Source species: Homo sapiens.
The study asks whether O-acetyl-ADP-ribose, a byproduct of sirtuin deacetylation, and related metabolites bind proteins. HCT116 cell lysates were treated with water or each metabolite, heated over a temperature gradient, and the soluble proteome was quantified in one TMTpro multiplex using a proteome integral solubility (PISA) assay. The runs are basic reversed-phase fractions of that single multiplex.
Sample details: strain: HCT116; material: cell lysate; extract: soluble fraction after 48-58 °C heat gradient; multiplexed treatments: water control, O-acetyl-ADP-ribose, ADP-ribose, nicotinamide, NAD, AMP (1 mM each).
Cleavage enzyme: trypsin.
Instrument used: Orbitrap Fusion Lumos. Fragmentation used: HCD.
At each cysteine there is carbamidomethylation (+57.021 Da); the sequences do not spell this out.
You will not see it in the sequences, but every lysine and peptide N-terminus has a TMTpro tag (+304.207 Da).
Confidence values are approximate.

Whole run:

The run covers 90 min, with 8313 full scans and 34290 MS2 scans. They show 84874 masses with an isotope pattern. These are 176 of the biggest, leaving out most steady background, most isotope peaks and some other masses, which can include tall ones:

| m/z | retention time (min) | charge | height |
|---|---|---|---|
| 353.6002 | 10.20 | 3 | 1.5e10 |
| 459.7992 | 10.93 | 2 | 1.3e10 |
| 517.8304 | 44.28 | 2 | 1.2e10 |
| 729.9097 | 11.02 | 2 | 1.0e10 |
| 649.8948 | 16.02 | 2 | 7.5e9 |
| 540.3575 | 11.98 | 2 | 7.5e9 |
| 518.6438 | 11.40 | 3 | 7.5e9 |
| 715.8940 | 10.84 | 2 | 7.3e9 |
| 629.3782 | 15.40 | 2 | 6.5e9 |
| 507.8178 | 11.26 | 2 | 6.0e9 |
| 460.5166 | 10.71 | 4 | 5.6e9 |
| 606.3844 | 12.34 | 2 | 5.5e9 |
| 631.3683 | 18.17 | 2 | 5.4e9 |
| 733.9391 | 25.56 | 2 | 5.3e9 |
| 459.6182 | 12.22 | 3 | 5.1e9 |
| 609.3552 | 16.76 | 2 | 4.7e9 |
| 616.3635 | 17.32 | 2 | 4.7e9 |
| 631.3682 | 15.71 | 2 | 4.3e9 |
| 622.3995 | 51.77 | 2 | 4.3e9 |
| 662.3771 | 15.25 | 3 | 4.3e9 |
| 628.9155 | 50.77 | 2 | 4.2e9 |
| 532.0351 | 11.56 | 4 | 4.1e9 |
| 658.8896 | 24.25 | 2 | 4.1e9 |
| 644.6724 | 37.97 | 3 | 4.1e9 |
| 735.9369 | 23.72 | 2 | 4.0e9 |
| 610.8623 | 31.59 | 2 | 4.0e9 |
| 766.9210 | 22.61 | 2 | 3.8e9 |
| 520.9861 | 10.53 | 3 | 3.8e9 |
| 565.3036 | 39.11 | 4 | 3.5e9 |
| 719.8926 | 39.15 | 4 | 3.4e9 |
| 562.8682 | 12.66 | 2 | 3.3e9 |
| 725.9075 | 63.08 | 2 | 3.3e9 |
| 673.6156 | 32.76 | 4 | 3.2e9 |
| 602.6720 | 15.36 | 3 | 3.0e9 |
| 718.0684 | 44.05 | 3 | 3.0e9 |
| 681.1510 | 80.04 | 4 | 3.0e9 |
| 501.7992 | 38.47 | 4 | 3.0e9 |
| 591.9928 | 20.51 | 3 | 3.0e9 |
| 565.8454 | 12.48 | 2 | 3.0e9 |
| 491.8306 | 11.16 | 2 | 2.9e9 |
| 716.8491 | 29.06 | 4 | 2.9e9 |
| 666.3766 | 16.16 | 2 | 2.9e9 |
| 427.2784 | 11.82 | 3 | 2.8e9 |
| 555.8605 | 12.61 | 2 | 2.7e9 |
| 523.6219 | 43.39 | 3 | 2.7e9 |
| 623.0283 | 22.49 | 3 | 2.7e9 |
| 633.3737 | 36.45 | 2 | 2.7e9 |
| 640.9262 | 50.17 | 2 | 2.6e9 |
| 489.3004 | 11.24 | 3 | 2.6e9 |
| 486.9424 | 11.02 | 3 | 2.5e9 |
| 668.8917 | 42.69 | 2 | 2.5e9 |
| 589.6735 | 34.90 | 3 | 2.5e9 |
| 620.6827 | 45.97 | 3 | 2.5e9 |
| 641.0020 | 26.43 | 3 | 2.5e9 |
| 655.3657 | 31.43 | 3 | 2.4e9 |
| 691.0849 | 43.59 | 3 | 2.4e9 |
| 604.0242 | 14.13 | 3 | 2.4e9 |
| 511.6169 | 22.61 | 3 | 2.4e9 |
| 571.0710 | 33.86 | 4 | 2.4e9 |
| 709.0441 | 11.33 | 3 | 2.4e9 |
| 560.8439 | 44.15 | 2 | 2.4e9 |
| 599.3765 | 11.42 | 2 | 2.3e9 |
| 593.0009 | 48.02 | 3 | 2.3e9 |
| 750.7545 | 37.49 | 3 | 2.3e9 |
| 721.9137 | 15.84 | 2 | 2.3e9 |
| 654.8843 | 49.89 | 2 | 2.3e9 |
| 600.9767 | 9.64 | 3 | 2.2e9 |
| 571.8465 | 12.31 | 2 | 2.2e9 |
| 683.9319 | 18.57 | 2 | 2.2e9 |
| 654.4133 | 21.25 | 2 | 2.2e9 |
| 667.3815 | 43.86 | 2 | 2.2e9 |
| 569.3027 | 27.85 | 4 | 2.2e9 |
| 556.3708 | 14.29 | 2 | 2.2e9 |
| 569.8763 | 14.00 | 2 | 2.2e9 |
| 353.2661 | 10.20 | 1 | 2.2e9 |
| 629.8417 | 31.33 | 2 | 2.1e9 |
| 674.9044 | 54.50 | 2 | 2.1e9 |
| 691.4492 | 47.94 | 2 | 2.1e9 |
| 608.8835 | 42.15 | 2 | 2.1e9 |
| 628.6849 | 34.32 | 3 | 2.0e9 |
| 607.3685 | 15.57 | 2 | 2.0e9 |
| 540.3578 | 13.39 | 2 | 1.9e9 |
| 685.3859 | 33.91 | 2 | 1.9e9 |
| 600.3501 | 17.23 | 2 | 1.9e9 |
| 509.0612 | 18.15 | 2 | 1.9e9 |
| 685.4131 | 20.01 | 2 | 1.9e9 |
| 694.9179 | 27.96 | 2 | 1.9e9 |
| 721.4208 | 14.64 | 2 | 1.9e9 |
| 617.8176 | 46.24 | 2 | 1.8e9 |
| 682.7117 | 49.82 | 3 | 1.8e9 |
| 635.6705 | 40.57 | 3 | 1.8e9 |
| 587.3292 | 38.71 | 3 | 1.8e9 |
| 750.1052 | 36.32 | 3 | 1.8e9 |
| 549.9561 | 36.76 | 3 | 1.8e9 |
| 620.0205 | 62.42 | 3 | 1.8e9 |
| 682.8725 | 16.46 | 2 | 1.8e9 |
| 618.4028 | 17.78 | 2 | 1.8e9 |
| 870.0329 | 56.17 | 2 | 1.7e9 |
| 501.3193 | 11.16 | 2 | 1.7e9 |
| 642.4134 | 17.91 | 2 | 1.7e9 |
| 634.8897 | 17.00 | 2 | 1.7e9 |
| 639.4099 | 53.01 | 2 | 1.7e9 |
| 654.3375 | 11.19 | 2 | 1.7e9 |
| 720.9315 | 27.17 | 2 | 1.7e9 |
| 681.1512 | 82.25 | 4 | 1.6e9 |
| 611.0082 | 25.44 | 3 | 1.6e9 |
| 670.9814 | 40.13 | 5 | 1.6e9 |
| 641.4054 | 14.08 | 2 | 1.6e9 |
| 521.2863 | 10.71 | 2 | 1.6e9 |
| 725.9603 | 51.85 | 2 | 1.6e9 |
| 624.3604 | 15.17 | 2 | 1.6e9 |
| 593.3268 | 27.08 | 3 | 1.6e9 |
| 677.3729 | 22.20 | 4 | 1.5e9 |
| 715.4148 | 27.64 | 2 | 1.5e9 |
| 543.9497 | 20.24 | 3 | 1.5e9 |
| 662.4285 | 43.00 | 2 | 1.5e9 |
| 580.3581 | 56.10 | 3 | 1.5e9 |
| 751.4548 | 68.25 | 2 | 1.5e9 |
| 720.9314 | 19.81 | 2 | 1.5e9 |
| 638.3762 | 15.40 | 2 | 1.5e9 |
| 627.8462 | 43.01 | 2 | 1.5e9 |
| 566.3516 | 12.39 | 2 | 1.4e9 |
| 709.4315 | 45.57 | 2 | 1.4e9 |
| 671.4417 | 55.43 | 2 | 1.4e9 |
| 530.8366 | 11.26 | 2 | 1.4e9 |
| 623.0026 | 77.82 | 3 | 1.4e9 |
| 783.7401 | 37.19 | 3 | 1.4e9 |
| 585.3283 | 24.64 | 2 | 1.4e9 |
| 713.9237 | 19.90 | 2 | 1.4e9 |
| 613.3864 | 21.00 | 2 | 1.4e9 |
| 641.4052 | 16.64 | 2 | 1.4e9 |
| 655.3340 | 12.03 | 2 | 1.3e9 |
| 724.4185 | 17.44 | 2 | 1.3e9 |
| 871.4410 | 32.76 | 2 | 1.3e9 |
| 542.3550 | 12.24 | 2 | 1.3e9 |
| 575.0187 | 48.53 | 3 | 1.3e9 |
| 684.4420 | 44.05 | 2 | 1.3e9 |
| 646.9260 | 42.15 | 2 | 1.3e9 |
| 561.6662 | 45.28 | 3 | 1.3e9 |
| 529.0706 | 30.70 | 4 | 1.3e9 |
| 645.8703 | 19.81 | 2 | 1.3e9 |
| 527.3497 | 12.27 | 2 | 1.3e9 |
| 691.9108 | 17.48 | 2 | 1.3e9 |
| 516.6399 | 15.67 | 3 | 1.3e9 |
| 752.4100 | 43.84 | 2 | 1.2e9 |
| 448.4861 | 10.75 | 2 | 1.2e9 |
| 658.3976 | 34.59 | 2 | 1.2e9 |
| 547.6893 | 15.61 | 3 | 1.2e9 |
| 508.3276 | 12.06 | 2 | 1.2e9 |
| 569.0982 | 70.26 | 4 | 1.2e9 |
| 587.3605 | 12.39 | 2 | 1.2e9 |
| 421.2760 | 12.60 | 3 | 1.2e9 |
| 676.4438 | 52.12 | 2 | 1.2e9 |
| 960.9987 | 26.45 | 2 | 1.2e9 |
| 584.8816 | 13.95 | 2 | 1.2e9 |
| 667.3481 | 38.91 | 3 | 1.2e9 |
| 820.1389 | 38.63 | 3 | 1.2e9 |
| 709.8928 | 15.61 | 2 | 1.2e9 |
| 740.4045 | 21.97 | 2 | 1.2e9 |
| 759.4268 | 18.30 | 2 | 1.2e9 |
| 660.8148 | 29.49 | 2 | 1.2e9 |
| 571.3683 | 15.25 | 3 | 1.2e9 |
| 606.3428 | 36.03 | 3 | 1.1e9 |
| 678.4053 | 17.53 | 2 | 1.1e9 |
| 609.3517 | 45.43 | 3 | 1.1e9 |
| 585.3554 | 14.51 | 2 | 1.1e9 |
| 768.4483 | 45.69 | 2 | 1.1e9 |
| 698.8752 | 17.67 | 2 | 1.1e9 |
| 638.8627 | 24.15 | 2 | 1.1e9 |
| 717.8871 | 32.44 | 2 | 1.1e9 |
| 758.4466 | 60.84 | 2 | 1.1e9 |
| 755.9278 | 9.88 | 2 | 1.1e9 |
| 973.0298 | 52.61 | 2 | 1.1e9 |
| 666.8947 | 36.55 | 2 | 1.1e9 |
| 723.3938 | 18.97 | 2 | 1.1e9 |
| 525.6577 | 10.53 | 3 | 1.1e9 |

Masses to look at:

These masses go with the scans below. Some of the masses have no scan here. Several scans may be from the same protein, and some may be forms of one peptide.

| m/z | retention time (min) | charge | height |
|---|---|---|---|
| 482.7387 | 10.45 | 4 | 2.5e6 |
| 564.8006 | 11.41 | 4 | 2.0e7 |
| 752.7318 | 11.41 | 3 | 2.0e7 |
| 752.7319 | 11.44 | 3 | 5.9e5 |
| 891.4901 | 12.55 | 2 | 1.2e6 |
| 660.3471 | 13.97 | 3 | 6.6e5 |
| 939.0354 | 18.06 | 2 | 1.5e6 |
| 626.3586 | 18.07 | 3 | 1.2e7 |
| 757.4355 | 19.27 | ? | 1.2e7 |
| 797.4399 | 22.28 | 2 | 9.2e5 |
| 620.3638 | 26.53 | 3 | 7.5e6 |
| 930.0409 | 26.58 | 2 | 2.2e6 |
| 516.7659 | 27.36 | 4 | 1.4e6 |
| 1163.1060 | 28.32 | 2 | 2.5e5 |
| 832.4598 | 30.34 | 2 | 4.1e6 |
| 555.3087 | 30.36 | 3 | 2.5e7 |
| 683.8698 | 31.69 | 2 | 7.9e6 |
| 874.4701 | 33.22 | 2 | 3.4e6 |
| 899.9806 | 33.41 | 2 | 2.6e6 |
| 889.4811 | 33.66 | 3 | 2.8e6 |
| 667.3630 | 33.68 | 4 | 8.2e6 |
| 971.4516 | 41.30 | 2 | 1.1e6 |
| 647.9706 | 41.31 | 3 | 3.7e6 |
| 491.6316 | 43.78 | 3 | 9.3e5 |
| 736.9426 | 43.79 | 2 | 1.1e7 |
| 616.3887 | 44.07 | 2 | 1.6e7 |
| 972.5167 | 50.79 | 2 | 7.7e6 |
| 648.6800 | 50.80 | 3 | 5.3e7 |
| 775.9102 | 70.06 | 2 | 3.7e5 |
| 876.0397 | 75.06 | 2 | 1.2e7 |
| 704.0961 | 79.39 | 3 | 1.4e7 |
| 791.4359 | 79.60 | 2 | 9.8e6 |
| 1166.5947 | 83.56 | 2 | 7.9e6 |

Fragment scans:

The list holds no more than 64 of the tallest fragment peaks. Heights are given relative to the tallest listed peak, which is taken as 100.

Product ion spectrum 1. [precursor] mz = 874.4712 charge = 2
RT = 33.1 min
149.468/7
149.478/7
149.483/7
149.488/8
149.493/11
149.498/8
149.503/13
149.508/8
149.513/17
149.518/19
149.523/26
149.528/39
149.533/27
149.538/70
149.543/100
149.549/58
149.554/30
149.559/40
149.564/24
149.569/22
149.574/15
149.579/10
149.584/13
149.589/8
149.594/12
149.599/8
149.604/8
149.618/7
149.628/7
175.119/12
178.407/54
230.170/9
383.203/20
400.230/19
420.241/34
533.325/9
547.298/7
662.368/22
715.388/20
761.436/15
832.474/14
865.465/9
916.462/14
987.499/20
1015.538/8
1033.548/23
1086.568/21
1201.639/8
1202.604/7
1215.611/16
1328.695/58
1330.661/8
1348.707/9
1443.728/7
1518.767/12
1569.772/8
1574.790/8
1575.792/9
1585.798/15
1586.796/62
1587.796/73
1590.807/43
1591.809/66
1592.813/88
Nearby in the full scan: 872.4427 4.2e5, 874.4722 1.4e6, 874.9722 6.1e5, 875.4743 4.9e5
Fragment matches:
ion	m/z
y1+	175.119
y3+	400.230
y4+	547.298
y6+	715.388
y8+	916.462
y9+	987.499
y10+	1086.568
y11+	1215.611
y12+	1328.695
b1+	420.241
b2+	533.325
b3+	662.368
b4+	761.436
b5+	832.474
b7+	1033.548
b9+	1201.639
b10+	1348.707
y3-NH3+	383.203
b7-H2O+	1015.538
prec-H2O++	865.465
Ranking:
1. DIEVASNPAFPQR (99%)

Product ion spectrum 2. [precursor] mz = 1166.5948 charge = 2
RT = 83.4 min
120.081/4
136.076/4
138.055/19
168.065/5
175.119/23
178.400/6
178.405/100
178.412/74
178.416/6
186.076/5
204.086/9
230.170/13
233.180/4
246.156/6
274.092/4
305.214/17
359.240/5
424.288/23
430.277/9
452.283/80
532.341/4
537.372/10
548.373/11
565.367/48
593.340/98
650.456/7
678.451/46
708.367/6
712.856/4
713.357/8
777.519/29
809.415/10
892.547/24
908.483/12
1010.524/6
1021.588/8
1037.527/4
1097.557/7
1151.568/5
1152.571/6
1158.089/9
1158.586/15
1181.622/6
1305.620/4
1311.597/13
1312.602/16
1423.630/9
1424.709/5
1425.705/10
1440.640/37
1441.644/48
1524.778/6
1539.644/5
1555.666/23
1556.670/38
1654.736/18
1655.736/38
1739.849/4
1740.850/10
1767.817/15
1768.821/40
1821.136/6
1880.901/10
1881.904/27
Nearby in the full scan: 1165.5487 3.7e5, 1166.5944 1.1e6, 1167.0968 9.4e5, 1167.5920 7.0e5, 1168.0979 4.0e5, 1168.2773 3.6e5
Fragment matches:
ion	m/z
y1+	175.119
y2+	246.156
y3+	359.240
y4+	430.277
y5+	593.340
y6+	708.367
y7+	809.415
y8+	908.483
y9+	1037.527
y10+	1151.568
y11+	1311.597
y12+	1440.640
y13+	1555.666
y14+	1654.736
y15+	1767.817
y16+	1880.901
b1+	452.283
b2+	565.367
b3+	678.451
b4+	777.519
b5+	892.547
b6+	1021.588
b7+	1181.622
b9+	1424.709
b12+	1739.849
a1+	424.288
a2+	537.372
a3+	650.456
prec-NH3++	1158.089
F immonium	120.081
Y immonium	136.076
intact tag	305.214
y10+ iso1	1152.571
prec-NH3++ iso1	1158.586
y11+ iso1	1312.602
y12+ iso1	1441.644
y13+ iso1	1556.670
Ranking:
1. FILVDECNEVTDYAIAR (99%)

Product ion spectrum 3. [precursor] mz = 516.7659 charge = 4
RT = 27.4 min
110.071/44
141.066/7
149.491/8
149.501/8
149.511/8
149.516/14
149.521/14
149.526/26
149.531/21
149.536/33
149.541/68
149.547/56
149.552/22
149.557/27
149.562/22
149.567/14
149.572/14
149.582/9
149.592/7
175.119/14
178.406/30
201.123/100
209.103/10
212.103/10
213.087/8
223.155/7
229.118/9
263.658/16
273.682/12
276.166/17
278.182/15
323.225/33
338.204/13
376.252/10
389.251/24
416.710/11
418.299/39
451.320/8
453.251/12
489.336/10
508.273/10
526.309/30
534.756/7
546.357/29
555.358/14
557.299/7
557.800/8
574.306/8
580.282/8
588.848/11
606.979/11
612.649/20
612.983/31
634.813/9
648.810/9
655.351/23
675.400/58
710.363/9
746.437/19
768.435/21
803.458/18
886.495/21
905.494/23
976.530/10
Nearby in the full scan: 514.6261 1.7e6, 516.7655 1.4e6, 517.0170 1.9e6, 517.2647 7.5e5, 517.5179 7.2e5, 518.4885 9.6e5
Fragment matches:
ion	m/z
y1+	175.119
y2+	276.166
y3+	389.251
y4+	526.309
y4++	263.658
y5+	655.351
y6+	768.435
y7+	905.494
y7++	453.251
y8+	976.530
y9++	557.299
b8++	580.282
b9++	648.810
H immonium	110.071
y9++ iso1	557.800
Ranking:
1. DLDTSDHAHLEHITR (98%)

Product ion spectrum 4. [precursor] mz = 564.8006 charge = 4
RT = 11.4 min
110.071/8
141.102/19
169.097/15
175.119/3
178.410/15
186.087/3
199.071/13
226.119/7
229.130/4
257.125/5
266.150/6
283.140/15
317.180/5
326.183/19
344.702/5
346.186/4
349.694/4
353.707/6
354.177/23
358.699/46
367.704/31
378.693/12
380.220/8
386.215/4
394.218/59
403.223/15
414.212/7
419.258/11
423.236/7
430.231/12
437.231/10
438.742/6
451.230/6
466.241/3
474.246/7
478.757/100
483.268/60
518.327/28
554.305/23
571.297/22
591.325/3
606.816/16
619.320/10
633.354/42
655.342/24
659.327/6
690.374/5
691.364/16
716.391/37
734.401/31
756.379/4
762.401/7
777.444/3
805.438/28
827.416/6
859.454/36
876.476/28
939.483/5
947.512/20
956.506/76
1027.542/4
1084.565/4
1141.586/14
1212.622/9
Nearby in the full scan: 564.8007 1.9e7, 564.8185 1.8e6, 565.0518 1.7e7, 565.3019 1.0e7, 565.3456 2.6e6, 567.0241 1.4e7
Fragment matches:
ion	m/z
y1+	175.119
y4+	386.215
y5+	483.268
y6+	554.305
y7+	691.364
y7++	346.186
y8+	762.401
y9+	859.454
y9++	430.231
y10+	956.506
y10++	478.757
y11+	1027.542
y12+	1084.565
y13+	1141.586
y13++	571.297
y14+	1212.622
y14++	606.816
y15++	655.342
y15+++	437.231
b2+	419.258
b3+	518.327
b4+	633.354
b5+	734.401
b6+	805.438
b7+	876.476
b8+	947.512
y5-NH3+	466.241
y10-NH3+	939.483
b5-H2O+	716.391
a6+	777.444
AP-CO internal	141.102
AP internal	169.097
AGG internal	186.087
PAG internal	226.119
AGGA internal	257.125
APP internal	266.150
PAGG internal	283.140
PAGGA internal	354.177
PAGGAP internal	451.230
PPAHA internal	474.246
H immonium	110.071
Ranking:
1. GGVDTAAAPAGGAPPAHAPGPGR (99%)

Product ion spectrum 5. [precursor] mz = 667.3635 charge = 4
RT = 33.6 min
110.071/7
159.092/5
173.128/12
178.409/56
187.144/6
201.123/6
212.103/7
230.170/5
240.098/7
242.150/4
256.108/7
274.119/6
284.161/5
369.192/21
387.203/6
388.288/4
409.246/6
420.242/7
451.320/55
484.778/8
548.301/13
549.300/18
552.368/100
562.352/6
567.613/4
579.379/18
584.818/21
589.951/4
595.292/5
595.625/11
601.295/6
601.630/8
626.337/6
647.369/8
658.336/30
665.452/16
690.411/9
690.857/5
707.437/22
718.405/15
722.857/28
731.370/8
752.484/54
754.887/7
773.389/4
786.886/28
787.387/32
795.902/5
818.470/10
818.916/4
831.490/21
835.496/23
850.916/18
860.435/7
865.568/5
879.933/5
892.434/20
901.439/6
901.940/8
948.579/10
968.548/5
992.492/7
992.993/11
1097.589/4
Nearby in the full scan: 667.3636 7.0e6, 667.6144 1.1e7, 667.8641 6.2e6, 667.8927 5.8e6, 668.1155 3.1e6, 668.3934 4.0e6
Fragment matches:
ion	m/z
y1+	451.320
y2+	552.368
y3+	665.452
y4+	752.484
y5+	865.568
b1+	420.242
b2+	548.301
b3+	647.369
b4+	718.405
b5+	831.490
b6+	968.548
b6++	484.778
b7+	1097.589
b7++	549.300
b8++	584.818
b9++	658.336
b10++	722.857
b11++	786.886
b12++	850.916
b13++	901.439
b13-H2O++	892.434
b15-H2O++	992.492
b15-NH3++	992.993
a4+	690.411
IS-CO internal	173.128
IS internal	201.123
H immonium	110.071
b11++ iso1	787.387
b13++ iso1	901.940
Ranking:
1. DQVAIHEAM(ox)EQQTISITK (99%)

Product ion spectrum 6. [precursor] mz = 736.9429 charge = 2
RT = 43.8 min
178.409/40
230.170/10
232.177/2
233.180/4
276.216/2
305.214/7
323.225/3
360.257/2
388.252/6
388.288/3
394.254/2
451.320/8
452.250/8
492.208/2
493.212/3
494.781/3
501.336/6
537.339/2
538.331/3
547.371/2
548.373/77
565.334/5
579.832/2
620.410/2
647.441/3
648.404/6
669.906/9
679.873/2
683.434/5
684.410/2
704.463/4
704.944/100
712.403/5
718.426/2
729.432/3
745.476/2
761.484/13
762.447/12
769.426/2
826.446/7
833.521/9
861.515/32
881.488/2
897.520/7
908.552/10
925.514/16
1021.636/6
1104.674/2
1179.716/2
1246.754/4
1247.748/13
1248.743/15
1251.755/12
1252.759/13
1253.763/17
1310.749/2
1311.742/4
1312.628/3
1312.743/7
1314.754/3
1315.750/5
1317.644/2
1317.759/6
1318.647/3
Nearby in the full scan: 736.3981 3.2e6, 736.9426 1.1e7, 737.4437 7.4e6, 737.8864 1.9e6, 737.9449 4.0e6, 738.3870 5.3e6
Fragment matches:
ion	m/z
y1+	451.320
y2+	548.373
y3+	647.441
y4+	704.463
y5+	761.484
y6+	908.552
y7+	1021.636
b1+	452.250
b2+	565.334
b3+	712.403
b4+	769.426
b5+	826.446
b6+	925.514
b2-CH4SO+	501.336
b3-CH4SO+	648.404
b5-CH4SO+	762.447
b6-CH4SO+	861.515
a2+	537.339
a3+	684.410
a6+	897.520
prec-CH4SO++	704.944
intact tag	305.214
Ranking:
1. M(ox)LFGGVPK (99%)

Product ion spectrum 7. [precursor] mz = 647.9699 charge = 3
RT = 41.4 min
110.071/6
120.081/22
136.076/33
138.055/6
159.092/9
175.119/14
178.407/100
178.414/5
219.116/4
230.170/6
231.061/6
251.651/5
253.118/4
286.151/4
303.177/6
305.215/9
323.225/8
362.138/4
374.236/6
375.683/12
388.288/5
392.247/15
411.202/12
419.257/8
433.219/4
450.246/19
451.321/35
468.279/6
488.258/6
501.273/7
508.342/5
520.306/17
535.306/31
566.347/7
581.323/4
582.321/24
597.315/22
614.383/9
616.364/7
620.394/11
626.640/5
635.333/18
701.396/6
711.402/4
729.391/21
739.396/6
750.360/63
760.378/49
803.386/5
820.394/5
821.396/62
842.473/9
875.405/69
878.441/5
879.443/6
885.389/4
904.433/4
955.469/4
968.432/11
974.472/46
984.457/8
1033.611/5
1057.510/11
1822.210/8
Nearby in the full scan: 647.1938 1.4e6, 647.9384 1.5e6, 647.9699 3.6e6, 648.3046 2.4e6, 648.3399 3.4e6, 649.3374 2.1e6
Fragment matches:
ion	m/z
y1+	175.119
y2+	303.177
y3+	450.246
y4+	597.315
y5+	760.378
y6+	875.405
y7+	974.472
b1+	392.247
b2+	520.306
b3+	635.333
b4+	750.360
b5+	821.396
b6+	968.432
y2-NH3+	286.151
y3-NH3+	433.219
y8-CH4SO+	1057.510
b5-H2O+	803.386
b6-CH4SO+	904.433
prec-CH4SO+++	626.640
DD internal	231.061
M(ox)VD internal	362.138
F immonium	120.081
Y immonium	136.076
intact tag	305.215
Ranking:
1. SQDDAM(ox)VDYFFQR (99%)

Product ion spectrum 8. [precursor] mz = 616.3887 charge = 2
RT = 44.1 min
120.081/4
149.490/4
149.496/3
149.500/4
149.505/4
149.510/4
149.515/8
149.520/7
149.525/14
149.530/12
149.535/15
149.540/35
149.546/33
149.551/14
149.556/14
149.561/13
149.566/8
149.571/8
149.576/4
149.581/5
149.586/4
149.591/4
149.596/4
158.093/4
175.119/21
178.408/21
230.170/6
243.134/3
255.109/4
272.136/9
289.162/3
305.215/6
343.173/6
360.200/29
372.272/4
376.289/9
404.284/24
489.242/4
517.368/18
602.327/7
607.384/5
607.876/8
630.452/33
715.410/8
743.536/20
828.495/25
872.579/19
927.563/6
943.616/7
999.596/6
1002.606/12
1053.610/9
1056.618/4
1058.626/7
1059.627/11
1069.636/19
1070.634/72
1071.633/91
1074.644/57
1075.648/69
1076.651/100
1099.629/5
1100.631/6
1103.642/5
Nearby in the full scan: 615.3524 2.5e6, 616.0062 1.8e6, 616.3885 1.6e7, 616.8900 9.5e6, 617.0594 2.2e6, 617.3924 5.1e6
Fragment matches:
ion	m/z
y1+	175.119
y2+	289.162
y3+	360.200
y4+	489.242
y5+	602.327
y6+	715.410
y7+	828.495
b1+	404.284
b2+	517.368
b3+	630.452
b4+	743.536
b5+	872.579
b6+	943.616
y1-NH3+	158.093
y2-NH3+	272.136
y3-NH3+	343.173
a1+	376.289
prec-H2O++	607.384
prec-NH3++	607.876
intact tag	305.215
Ranking:
1. VLLLEANR (99%)

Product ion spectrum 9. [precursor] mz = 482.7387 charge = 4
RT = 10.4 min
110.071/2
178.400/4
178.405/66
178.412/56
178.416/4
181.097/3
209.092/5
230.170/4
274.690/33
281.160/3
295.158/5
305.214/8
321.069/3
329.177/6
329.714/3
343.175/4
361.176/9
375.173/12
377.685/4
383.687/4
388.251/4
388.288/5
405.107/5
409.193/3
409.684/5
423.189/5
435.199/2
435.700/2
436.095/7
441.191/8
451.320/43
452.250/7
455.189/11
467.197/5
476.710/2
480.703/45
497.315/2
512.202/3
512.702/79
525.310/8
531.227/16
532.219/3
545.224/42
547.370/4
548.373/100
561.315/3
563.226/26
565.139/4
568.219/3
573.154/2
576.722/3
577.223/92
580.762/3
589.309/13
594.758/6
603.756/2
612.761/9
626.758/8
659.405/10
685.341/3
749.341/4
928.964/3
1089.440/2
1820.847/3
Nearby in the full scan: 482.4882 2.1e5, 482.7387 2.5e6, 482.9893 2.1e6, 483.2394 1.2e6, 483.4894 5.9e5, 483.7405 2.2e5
Fragment matches:
ion	m/z
y1+	451.320
y2+	548.373
y2++	274.690
y4++	388.251
b1+	452.250
b2+	589.309
b2++	295.158
b3+	749.341
b3++	375.173
b4++	455.189
b5++	512.702
b6++	577.223
b7++	626.758
y3-NH3+	659.405
b2-CH4SO+	525.310
b3-CH4SO+	685.341
b6-CH4SO+	1089.440
b6-H2O++	568.219
a2+	561.315
CC internal	321.069
CDE internal	405.107
CCD internal	436.095
CCDE internal	565.139
HCCD internal	573.154
H immonium	110.071
intact tag	305.214
Ranking:
1. M(ox)HCCDEVQPK (99%)

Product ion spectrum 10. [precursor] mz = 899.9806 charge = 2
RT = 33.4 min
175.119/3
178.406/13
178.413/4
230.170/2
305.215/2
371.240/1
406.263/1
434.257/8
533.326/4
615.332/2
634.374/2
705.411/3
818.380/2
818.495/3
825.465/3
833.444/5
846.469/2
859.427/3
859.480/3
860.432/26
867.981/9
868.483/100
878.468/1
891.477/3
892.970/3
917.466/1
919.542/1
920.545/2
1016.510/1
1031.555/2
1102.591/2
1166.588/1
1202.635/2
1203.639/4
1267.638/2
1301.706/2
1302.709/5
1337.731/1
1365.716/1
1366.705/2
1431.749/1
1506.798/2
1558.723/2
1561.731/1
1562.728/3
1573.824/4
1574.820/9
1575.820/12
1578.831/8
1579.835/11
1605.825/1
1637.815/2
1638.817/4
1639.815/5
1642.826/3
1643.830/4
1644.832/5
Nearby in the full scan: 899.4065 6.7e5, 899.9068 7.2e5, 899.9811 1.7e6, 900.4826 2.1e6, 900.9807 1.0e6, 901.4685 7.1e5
Fragment matches:
ion	m/z
y1+	175.119
y12+	1365.716
b1+	434.257
b2+	533.326
b3+	634.374
b4+	705.411
b5+	818.495
b6+	919.542
y3-CH4SO+	371.240
y8-CH4SO+	917.466
y11-CH4SO+	1202.635
y12-CH4SO+	1301.706
a1+	406.263
prec-CH4SO++	867.981
intact tag	305.215
b6+ iso1	920.545
Ranking:
1. EVTALTSQTEM(ox)LR (90%)

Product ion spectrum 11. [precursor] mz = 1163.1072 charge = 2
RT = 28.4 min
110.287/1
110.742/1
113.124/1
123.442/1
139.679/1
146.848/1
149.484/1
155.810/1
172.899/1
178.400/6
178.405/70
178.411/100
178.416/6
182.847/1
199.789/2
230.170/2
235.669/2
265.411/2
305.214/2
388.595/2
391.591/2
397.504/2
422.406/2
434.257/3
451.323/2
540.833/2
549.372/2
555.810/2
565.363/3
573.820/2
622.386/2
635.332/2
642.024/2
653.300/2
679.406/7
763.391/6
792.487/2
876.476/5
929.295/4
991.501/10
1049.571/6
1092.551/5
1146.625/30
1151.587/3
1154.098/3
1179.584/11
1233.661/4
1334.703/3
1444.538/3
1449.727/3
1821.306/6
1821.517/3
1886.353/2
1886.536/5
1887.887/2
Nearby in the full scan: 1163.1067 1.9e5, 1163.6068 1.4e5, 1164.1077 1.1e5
Fragment matches:
ion	m/z
y1+	451.323
y2+	565.363
y3+	622.386
y4+	679.406
y5+	792.487
y7+	1049.571
y8+	1146.625
y8++	573.820
y9+	1233.661
y10+	1334.703
y11+	1449.727
b1+	434.257
b3+	635.332
b4+	763.391
b5+	876.476
b6+	991.501
b7+	1092.551
b8+	1179.584
a8+	1151.587
prec-H2O++	1154.098
intact tag	305.214
Ranking:
1. ENSQLDTSPPCLGGNK (99%)

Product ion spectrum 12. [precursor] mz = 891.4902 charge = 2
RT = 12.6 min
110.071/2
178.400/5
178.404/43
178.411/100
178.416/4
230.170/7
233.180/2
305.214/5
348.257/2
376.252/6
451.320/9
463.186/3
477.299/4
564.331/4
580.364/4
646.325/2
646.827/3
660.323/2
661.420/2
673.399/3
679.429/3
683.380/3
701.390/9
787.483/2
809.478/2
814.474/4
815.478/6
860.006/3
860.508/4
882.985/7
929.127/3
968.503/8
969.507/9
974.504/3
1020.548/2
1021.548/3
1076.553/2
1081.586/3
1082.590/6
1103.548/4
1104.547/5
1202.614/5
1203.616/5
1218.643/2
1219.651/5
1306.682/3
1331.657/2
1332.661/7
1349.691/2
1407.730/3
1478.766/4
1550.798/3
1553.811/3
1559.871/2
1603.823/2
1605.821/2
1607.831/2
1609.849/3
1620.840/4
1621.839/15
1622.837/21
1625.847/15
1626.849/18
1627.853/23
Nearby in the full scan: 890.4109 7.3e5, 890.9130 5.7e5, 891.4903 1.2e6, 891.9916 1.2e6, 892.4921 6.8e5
Fragment matches:
ion	m/z
y1+	451.320
y2+	580.364
y3+	679.429
y5+	968.503
y6+	1081.586
y7+	1218.643
b1+	376.252
b2+	477.299
b3+	564.331
b4+	701.390
b5+	814.474
b6+	974.504
b7+	1103.548
b8+	1202.614
b9+	1331.657
y3-H2O+	661.420
b4-H2O+	683.380
a1+	348.257
a4+	673.399
H immonium	110.071
intact tag	305.214
y5+ iso1	969.507
b7+ iso1	1104.547
b8+ iso1	1203.616
Ranking:
1. ATSHICEVEK (99%)

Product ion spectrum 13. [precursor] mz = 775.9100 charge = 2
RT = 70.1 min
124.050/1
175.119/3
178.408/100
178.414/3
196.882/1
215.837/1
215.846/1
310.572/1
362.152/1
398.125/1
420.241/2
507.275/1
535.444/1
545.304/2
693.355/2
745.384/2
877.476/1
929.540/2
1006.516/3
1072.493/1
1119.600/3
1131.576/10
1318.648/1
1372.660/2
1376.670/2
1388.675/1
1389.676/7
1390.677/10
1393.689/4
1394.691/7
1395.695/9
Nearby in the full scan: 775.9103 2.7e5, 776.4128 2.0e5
Fragment matches:
ion	m/z
y1+	175.119
y5+	545.304
y7+	745.384
y10+	1131.576
b1+	420.241
b2+	507.275
b3+	693.355
b5+	877.476
b6+	1006.516
b7+	1119.600
Ranking:
1. DSWLAELAGER (99%)

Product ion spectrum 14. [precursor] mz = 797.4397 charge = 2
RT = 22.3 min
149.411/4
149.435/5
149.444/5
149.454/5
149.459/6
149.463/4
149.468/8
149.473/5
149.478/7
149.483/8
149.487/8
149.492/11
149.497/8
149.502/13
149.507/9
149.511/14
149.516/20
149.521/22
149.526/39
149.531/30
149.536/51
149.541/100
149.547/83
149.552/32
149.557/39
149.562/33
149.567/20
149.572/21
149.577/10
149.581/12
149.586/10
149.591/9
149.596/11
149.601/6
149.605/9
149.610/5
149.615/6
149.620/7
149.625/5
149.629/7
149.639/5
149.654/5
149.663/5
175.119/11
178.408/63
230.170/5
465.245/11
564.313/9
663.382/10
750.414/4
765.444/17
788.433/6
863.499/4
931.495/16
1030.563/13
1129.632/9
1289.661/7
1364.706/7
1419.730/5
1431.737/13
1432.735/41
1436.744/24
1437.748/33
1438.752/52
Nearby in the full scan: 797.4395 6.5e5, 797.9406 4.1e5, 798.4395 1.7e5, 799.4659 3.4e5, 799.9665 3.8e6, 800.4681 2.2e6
Fragment matches:
ion	m/z
y1+	175.119
y9+	931.495
y10+	1030.563
y11+	1129.632
b1+	465.245
b2+	564.313
b3+	663.382
b4+	750.414
b5+	863.499
prec-H2O++	788.433
Ranking:
1. CVVSLSGNQAVR (85%)

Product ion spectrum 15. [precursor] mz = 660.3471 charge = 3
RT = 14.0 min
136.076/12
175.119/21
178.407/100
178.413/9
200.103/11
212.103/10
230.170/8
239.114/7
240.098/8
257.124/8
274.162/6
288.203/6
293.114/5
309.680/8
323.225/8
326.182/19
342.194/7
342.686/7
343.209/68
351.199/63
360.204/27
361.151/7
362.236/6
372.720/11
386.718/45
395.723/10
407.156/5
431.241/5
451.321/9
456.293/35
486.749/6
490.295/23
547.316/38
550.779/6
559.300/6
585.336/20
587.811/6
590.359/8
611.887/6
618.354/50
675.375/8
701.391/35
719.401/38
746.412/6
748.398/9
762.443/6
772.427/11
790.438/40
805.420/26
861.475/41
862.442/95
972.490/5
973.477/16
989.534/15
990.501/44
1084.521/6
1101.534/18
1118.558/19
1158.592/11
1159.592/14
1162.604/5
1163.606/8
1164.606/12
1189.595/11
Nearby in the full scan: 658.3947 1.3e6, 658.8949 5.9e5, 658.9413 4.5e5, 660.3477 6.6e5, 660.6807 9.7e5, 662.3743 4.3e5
Fragment matches:
ion	m/z
y1+	175.119
y3+	343.209
y4+	456.293
y5+	585.336
y6+	748.398
y7+	805.420
y8+	862.442
y9+	990.501
y10+	1118.558
y11+	1189.595
b1+	362.236
b2+	490.295
b3+	547.316
b4+	618.354
b5+	719.401
b6+	790.438
b7+	861.475
b8+	989.534
y3-NH3+	326.182
y9-NH3+	973.477
y9-H2O++	486.749
y10-NH3+	1101.534
y10-H2O++	550.779
b5-H2O+	701.391
b6-H2O+	772.427
a4+	590.359
a6+	762.443
AQ internal	200.103
QQ internal	257.124
YE internal	293.114
GGYE internal	407.156
Y immonium	136.076
Ranking:
1. GQGATAAQQGGYEIPAR (99%)

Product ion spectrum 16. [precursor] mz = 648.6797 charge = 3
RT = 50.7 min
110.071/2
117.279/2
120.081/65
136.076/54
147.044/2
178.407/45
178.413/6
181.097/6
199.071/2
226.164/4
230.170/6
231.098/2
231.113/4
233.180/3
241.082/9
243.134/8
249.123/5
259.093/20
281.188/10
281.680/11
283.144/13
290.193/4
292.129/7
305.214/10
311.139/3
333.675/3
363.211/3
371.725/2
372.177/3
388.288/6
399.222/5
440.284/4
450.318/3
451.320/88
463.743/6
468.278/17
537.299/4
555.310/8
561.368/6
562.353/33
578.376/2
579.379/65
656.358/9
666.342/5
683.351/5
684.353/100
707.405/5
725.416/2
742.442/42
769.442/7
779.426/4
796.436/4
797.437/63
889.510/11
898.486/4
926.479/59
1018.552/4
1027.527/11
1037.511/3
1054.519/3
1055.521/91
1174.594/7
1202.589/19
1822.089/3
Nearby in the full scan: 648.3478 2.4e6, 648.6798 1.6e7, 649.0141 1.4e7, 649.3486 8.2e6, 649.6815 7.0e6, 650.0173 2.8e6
Fragment matches:
ion	m/z
y1+	451.320
y1++	226.164
y2+	579.379
y2++	290.193
y3+	742.442
y3++	371.725
y4+	889.510
y5+	1018.552
b1+	468.278
b2+	555.310
b3+	684.353
b4+	797.437
b5+	926.479
b6+	1055.521
b7+	1202.589
y2-H2O+	561.368
y2-NH3+	562.353
y2-NH3++	281.680
y3-NH3+	725.416
y3-NH3++	363.211
b2-H2O+	537.299
b3-H2O+	666.342
b4-H2O+	779.426
b6-H2O+	1037.511
a1+	440.284
a3+	656.358
a4+	769.442
a5+	898.486
a6+	1027.527
a7+	1174.594
EE-CO internal	231.098
EE-H2O internal	241.082
EI internal	243.134
EE internal	259.093
FY-CO internal	283.144
YQ internal	292.129
FY internal	311.139
EIE internal	372.177
F immonium	120.081
Y immonium	136.076
intact tag	305.214
Ranking:
1. YSEIEEFYQK (99%)

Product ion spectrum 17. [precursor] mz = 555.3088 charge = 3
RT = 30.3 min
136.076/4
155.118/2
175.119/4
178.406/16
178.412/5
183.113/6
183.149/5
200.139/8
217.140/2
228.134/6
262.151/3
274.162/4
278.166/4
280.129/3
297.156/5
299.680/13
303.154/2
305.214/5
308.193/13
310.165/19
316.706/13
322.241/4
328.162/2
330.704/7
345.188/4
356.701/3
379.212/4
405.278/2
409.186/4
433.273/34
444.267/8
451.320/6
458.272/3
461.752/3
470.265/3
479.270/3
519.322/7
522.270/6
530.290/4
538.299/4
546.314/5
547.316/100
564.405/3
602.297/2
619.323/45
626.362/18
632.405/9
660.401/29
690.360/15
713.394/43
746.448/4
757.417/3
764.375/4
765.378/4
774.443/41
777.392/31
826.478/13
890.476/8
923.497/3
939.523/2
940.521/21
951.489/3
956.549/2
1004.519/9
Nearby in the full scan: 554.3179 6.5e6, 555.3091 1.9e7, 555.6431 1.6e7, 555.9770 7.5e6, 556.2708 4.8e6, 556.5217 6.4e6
Fragment matches:
ion	m/z
y1+	175.119
y2+	262.151
y3+	409.186
y4+	522.270
y5+	619.323
y5++	310.165
y6+	690.360
y7+	777.392
y8+	890.476
y9+	1004.519
b1+	433.273
b2+	547.316
b3+	660.401
b4+	774.443
y3-CH4SO+	345.188
y4-CH4SO+	458.272
y5-NH3+	602.297
y5-CH4SO++	278.166
y6-CH4SO+	626.362
y7-CH4SO+	713.394
y8-CH4SO+	826.478
y9-CH4SO+	940.521
b2-NH3+	530.290
b4-NH3+	757.417
b6-H2O+	956.549
a1+	405.278
a2+	519.322
a3+	632.405
a4+	746.448
NI-CO internal	200.139
NI internal	228.134
intact tag	305.214
Ranking:
1. QNINLSAPIM(ox)SR (99%)

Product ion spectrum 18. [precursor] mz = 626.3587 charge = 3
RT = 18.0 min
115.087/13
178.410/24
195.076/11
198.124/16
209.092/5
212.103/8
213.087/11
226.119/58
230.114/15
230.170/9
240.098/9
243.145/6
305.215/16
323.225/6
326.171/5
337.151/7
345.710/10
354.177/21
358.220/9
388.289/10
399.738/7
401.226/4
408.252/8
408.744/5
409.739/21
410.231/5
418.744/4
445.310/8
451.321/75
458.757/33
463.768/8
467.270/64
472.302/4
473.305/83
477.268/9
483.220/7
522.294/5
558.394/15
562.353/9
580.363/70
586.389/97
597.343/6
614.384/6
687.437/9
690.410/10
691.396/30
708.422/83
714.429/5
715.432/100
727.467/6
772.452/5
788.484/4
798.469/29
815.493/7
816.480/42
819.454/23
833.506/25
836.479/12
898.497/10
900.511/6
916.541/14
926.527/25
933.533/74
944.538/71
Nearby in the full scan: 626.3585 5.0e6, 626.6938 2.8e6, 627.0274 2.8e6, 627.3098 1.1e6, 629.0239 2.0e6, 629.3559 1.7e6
Fragment matches:
ion	m/z
y1+	451.321
y2+	580.363
y3+	708.422
y4+	836.479
y4++	418.744
y5+	933.533
y5++	467.270
b2+	473.305
b3+	586.389
b4+	715.432
b5+	816.480
b6+	944.538
y2-H2O+	562.353
y3-H2O+	690.410
y3-NH3+	691.396
y3-H2O++	345.710
y4-NH3+	819.454
y4-H2O++	409.739
y4-NH3++	410.231
y5-NH3++	458.757
y6-H2O++	522.294
b5-H2O+	798.469
b6-H2O+	926.527
a2+	445.310
a3+	558.394
a4+	687.437
a5+	788.484
a6+	916.541
QP-CO internal	198.124
TQ-H2O internal	212.103
QP internal	226.119
TQ internal	230.114
QPQ internal	354.177
PQQE internal	483.220
intact tag	305.215
Ranking:
1. PALETQPQQEK (99%)

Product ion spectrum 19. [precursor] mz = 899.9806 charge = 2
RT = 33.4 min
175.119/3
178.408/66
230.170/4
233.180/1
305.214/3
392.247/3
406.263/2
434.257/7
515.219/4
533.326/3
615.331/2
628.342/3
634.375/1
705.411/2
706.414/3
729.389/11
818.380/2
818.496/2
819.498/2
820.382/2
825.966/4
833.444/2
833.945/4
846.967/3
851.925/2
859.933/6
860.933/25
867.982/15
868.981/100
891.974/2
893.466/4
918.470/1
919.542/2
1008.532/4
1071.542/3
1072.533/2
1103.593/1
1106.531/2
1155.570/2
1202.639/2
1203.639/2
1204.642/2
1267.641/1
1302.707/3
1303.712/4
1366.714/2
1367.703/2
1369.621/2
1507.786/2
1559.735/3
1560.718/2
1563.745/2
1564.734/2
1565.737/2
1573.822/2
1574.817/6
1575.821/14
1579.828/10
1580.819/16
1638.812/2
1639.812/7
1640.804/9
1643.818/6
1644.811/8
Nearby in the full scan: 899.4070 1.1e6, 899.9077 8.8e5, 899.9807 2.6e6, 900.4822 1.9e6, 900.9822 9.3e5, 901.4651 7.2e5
The same precursor as scan 10 and at about the same time. Recurring here: scan 10's b1+, b2+, b3+, b4+, b5+, b6+ and y1+.
Fragment matches:
ion	m/z
y1+	175.119
b1+	434.257
b2+	533.326
b3+	634.375
b4+	705.411
b5+	818.496
b6+	919.542
y6-CH4SO+	729.389
y11-CH4SO+	1202.639
a1+	406.263
prec-CH4SO++	867.982
intact tag	305.214
b5+ iso1	819.498
y11-CH4SO+ iso1	1203.639
y11-CH4SO+ iso2	1204.642
Ranking:
1. EVTALTSQTEM(ox)LR (90%)

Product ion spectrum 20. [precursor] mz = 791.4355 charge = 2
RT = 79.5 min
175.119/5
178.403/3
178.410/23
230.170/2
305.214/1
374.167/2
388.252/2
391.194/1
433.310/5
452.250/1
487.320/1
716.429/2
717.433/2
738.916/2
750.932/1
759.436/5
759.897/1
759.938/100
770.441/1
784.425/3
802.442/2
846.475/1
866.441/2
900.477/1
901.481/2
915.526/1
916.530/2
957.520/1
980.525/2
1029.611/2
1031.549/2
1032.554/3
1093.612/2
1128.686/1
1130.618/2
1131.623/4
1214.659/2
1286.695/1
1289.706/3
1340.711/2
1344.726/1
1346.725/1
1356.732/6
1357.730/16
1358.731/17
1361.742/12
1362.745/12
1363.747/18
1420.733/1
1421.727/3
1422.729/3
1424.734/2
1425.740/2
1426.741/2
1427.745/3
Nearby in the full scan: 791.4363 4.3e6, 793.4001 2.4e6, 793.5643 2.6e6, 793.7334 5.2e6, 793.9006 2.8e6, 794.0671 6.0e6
Fragment matches:
ion	m/z
y1+	175.119
y3+	391.194
y6+	716.429
y8+	1031.549
y9+	1130.618
b1+	452.250
b4+	866.441
y3-NH3+	374.167
b2-CH4SO+	487.320
b4-CH4SO+	802.442
b5-CH4SO+	915.526
prec-CH4SO++	759.436
intact tag	305.214
Ranking:
1. M(ox)VWEILVSER (90%)

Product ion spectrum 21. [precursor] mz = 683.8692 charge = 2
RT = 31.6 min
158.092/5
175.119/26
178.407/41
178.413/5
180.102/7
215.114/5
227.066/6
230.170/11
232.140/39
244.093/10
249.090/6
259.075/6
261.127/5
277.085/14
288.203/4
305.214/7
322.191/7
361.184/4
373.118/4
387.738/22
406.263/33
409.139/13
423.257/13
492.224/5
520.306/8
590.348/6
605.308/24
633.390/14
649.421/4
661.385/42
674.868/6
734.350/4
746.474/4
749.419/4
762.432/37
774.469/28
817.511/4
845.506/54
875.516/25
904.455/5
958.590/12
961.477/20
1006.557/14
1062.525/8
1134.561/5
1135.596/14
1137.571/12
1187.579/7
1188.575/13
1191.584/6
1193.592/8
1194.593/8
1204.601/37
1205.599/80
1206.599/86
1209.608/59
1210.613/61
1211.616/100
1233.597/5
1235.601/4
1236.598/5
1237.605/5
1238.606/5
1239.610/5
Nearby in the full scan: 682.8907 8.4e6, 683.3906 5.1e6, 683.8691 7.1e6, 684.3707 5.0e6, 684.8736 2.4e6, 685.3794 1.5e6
Fragment matches:
ion	m/z
y1+	175.119
y2+	232.140
y3+	361.184
y4+	492.224
y5+	605.308
y6+	734.350
y8+	904.455
y9+	961.477
b1+	406.263
b3+	520.306
b4+	633.390
b5+	762.432
b6+	875.516
b7+	1006.557
b8+	1135.596
y1-NH3+	158.092
y2-NH3+	215.114
prec-H2O++	674.868
intact tag	305.214
Ranking:
1. TGGLELMEGR (99%)

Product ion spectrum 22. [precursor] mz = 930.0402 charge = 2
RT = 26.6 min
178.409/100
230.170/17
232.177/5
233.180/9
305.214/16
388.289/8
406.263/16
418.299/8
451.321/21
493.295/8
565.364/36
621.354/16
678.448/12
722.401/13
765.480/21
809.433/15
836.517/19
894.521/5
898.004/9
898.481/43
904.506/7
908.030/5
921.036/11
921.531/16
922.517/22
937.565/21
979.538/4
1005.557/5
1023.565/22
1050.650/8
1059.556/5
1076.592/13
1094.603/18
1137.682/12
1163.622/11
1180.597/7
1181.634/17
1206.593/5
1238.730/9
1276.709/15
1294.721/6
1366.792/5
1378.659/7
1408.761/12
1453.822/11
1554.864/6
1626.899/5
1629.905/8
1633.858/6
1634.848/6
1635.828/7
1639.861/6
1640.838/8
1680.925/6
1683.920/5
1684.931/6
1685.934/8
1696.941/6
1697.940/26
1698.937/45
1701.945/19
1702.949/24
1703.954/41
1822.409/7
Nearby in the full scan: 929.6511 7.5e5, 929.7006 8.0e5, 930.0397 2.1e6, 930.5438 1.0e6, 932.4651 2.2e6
Fragment matches:
ion	m/z
y1+	451.321
y2+	565.364
y3+	678.448
y4+	765.480
y5+	836.517
y6+	937.565
y7+	1050.650
y8+	1137.682
y9+	1238.730
y10+	1366.792
y11+	1453.822
b1+	406.263
b2+	493.295
b3+	621.354
b4+	722.401
b5+	809.433
b6+	922.517
b7+	1023.565
b8+	1094.603
b9+	1181.634
b10+	1294.721
b11+	1408.761
b6-H2O+	904.506
b7-H2O+	1005.557
b8-H2O+	1076.592
b9-H2O+	1163.622
b10-H2O+	1276.709
a6+	894.521
prec-H2O++	921.036
prec-NH3++	921.531
intact tag	305.214
Ranking:
1. TSQTSLTASINK (99%)

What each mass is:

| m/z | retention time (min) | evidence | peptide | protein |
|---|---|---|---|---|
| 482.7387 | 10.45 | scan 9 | M(ox)HCCDEVQPK | MCM6 |
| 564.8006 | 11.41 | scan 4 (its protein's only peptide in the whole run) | GGVDTAAAPAGGAPPAHAPGPGR | LAGE3 (rests on one peptide) |
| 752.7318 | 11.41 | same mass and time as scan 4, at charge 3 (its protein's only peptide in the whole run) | GGVDTAAAPAGGAPPAHAPGPGR | LAGE3 (rests on one peptide) |
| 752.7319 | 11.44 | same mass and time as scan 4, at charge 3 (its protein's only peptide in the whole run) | GGVDTAAAPAGGAPPAHAPGPGR | LAGE3 (rests on one peptide) |
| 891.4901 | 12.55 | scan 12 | ATSHICEVEK | CLIP2 |
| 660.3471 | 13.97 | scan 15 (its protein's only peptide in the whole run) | GQGATAAQQGGYEIPAR | KLC4 (rests on one peptide) |
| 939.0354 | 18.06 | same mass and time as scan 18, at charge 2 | PALETQPQQEK | FAM169A |
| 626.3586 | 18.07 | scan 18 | PALETQPQQEK | FAM169A |
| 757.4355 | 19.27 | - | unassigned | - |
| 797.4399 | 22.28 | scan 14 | CVVSLSGNQAVR | PFKM |
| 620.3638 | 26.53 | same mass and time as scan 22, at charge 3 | TSQTSLTASINK | FAM169A |
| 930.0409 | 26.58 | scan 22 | TSQTSLTASINK | FAM169A |
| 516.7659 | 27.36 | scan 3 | DLDTSDHAHLEHITR | PFKM |
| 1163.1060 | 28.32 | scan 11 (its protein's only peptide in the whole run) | ENSQLDTSPPCLGGNK | BOLA1 (rests on one peptide) |
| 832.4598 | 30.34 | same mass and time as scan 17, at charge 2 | QNINLSAPIM(ox)SR | MCM6 |
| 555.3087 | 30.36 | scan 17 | QNINLSAPIM(ox)SR | MCM6 |
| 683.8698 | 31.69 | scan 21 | TGGLELMEGR | PFKM |
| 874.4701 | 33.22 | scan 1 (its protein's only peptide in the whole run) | DIEVASNPAFPQR | HELZ (rests on one peptide) |
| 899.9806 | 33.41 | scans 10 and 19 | EVTALTSQTEM(ox)LR | CLIP2 |
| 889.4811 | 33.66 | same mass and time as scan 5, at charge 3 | DQVAIHEAM(ox)EQQTISITK | MCM6 |
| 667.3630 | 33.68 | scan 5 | DQVAIHEAM(ox)EQQTISITK | MCM6 |
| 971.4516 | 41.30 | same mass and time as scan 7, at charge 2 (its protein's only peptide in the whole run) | SQDDAM(ox)VDYFFQR | PUM1 (rests on one peptide) |
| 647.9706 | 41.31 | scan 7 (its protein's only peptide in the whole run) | SQDDAM(ox)VDYFFQR | PUM1 (rests on one peptide) |
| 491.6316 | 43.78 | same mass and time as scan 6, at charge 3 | M(ox)LFGGVPK | MCM6 |
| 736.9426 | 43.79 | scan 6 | M(ox)LFGGVPK | MCM6 |
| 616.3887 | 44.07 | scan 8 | VLLLEANR | CLIP2 |
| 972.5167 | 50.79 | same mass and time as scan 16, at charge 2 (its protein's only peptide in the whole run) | YSEIEEFYQK | HS1BP3 (rests on one peptide) |
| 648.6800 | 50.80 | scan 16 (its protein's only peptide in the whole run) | YSEIEEFYQK | HS1BP3 (rests on one peptide) |
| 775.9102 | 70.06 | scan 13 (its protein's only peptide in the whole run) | DSWLAELAGER | RGP1 (rests on one peptide) |
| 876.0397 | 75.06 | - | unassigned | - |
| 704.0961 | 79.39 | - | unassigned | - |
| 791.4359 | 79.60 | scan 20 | M(ox)VWEILVSER | TMEM132A |
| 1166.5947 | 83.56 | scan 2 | FILVDECNEVTDYAIAR | MCM6 |

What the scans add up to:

- Scans 2, 5, 6, 9 and 17: 5 peptides of DNA replication licensing factor MCM6 (MCM6, Q14566). These scans cover residues 371-378, 469-486, 518-529, 534-550 and 634-643 of its 821 residues.
- Scans 3, 14 and 21: 3 peptides of ATP-dependent 6-phosphofructokinase, muscle type (PFKM, P08237). These scans cover residues 334-345, 503-512 and 758-772 of its 780 residues.
- Scans 8, 10, 12 and 19: 3 peptides of CAP-Gly domain-containing linker protein 2 (CLIP2, Q9UDT6). These scans cover residues 385-394, 838-850 and 914-921 of its 1046 residues.
- Scans 18 and 22: 2 peptides of Soluble lamin-associated protein of 75 kDa (FAM169A, Q9Y6X4). These scans cover residues 357-368 and 405-415 of its 670 residues.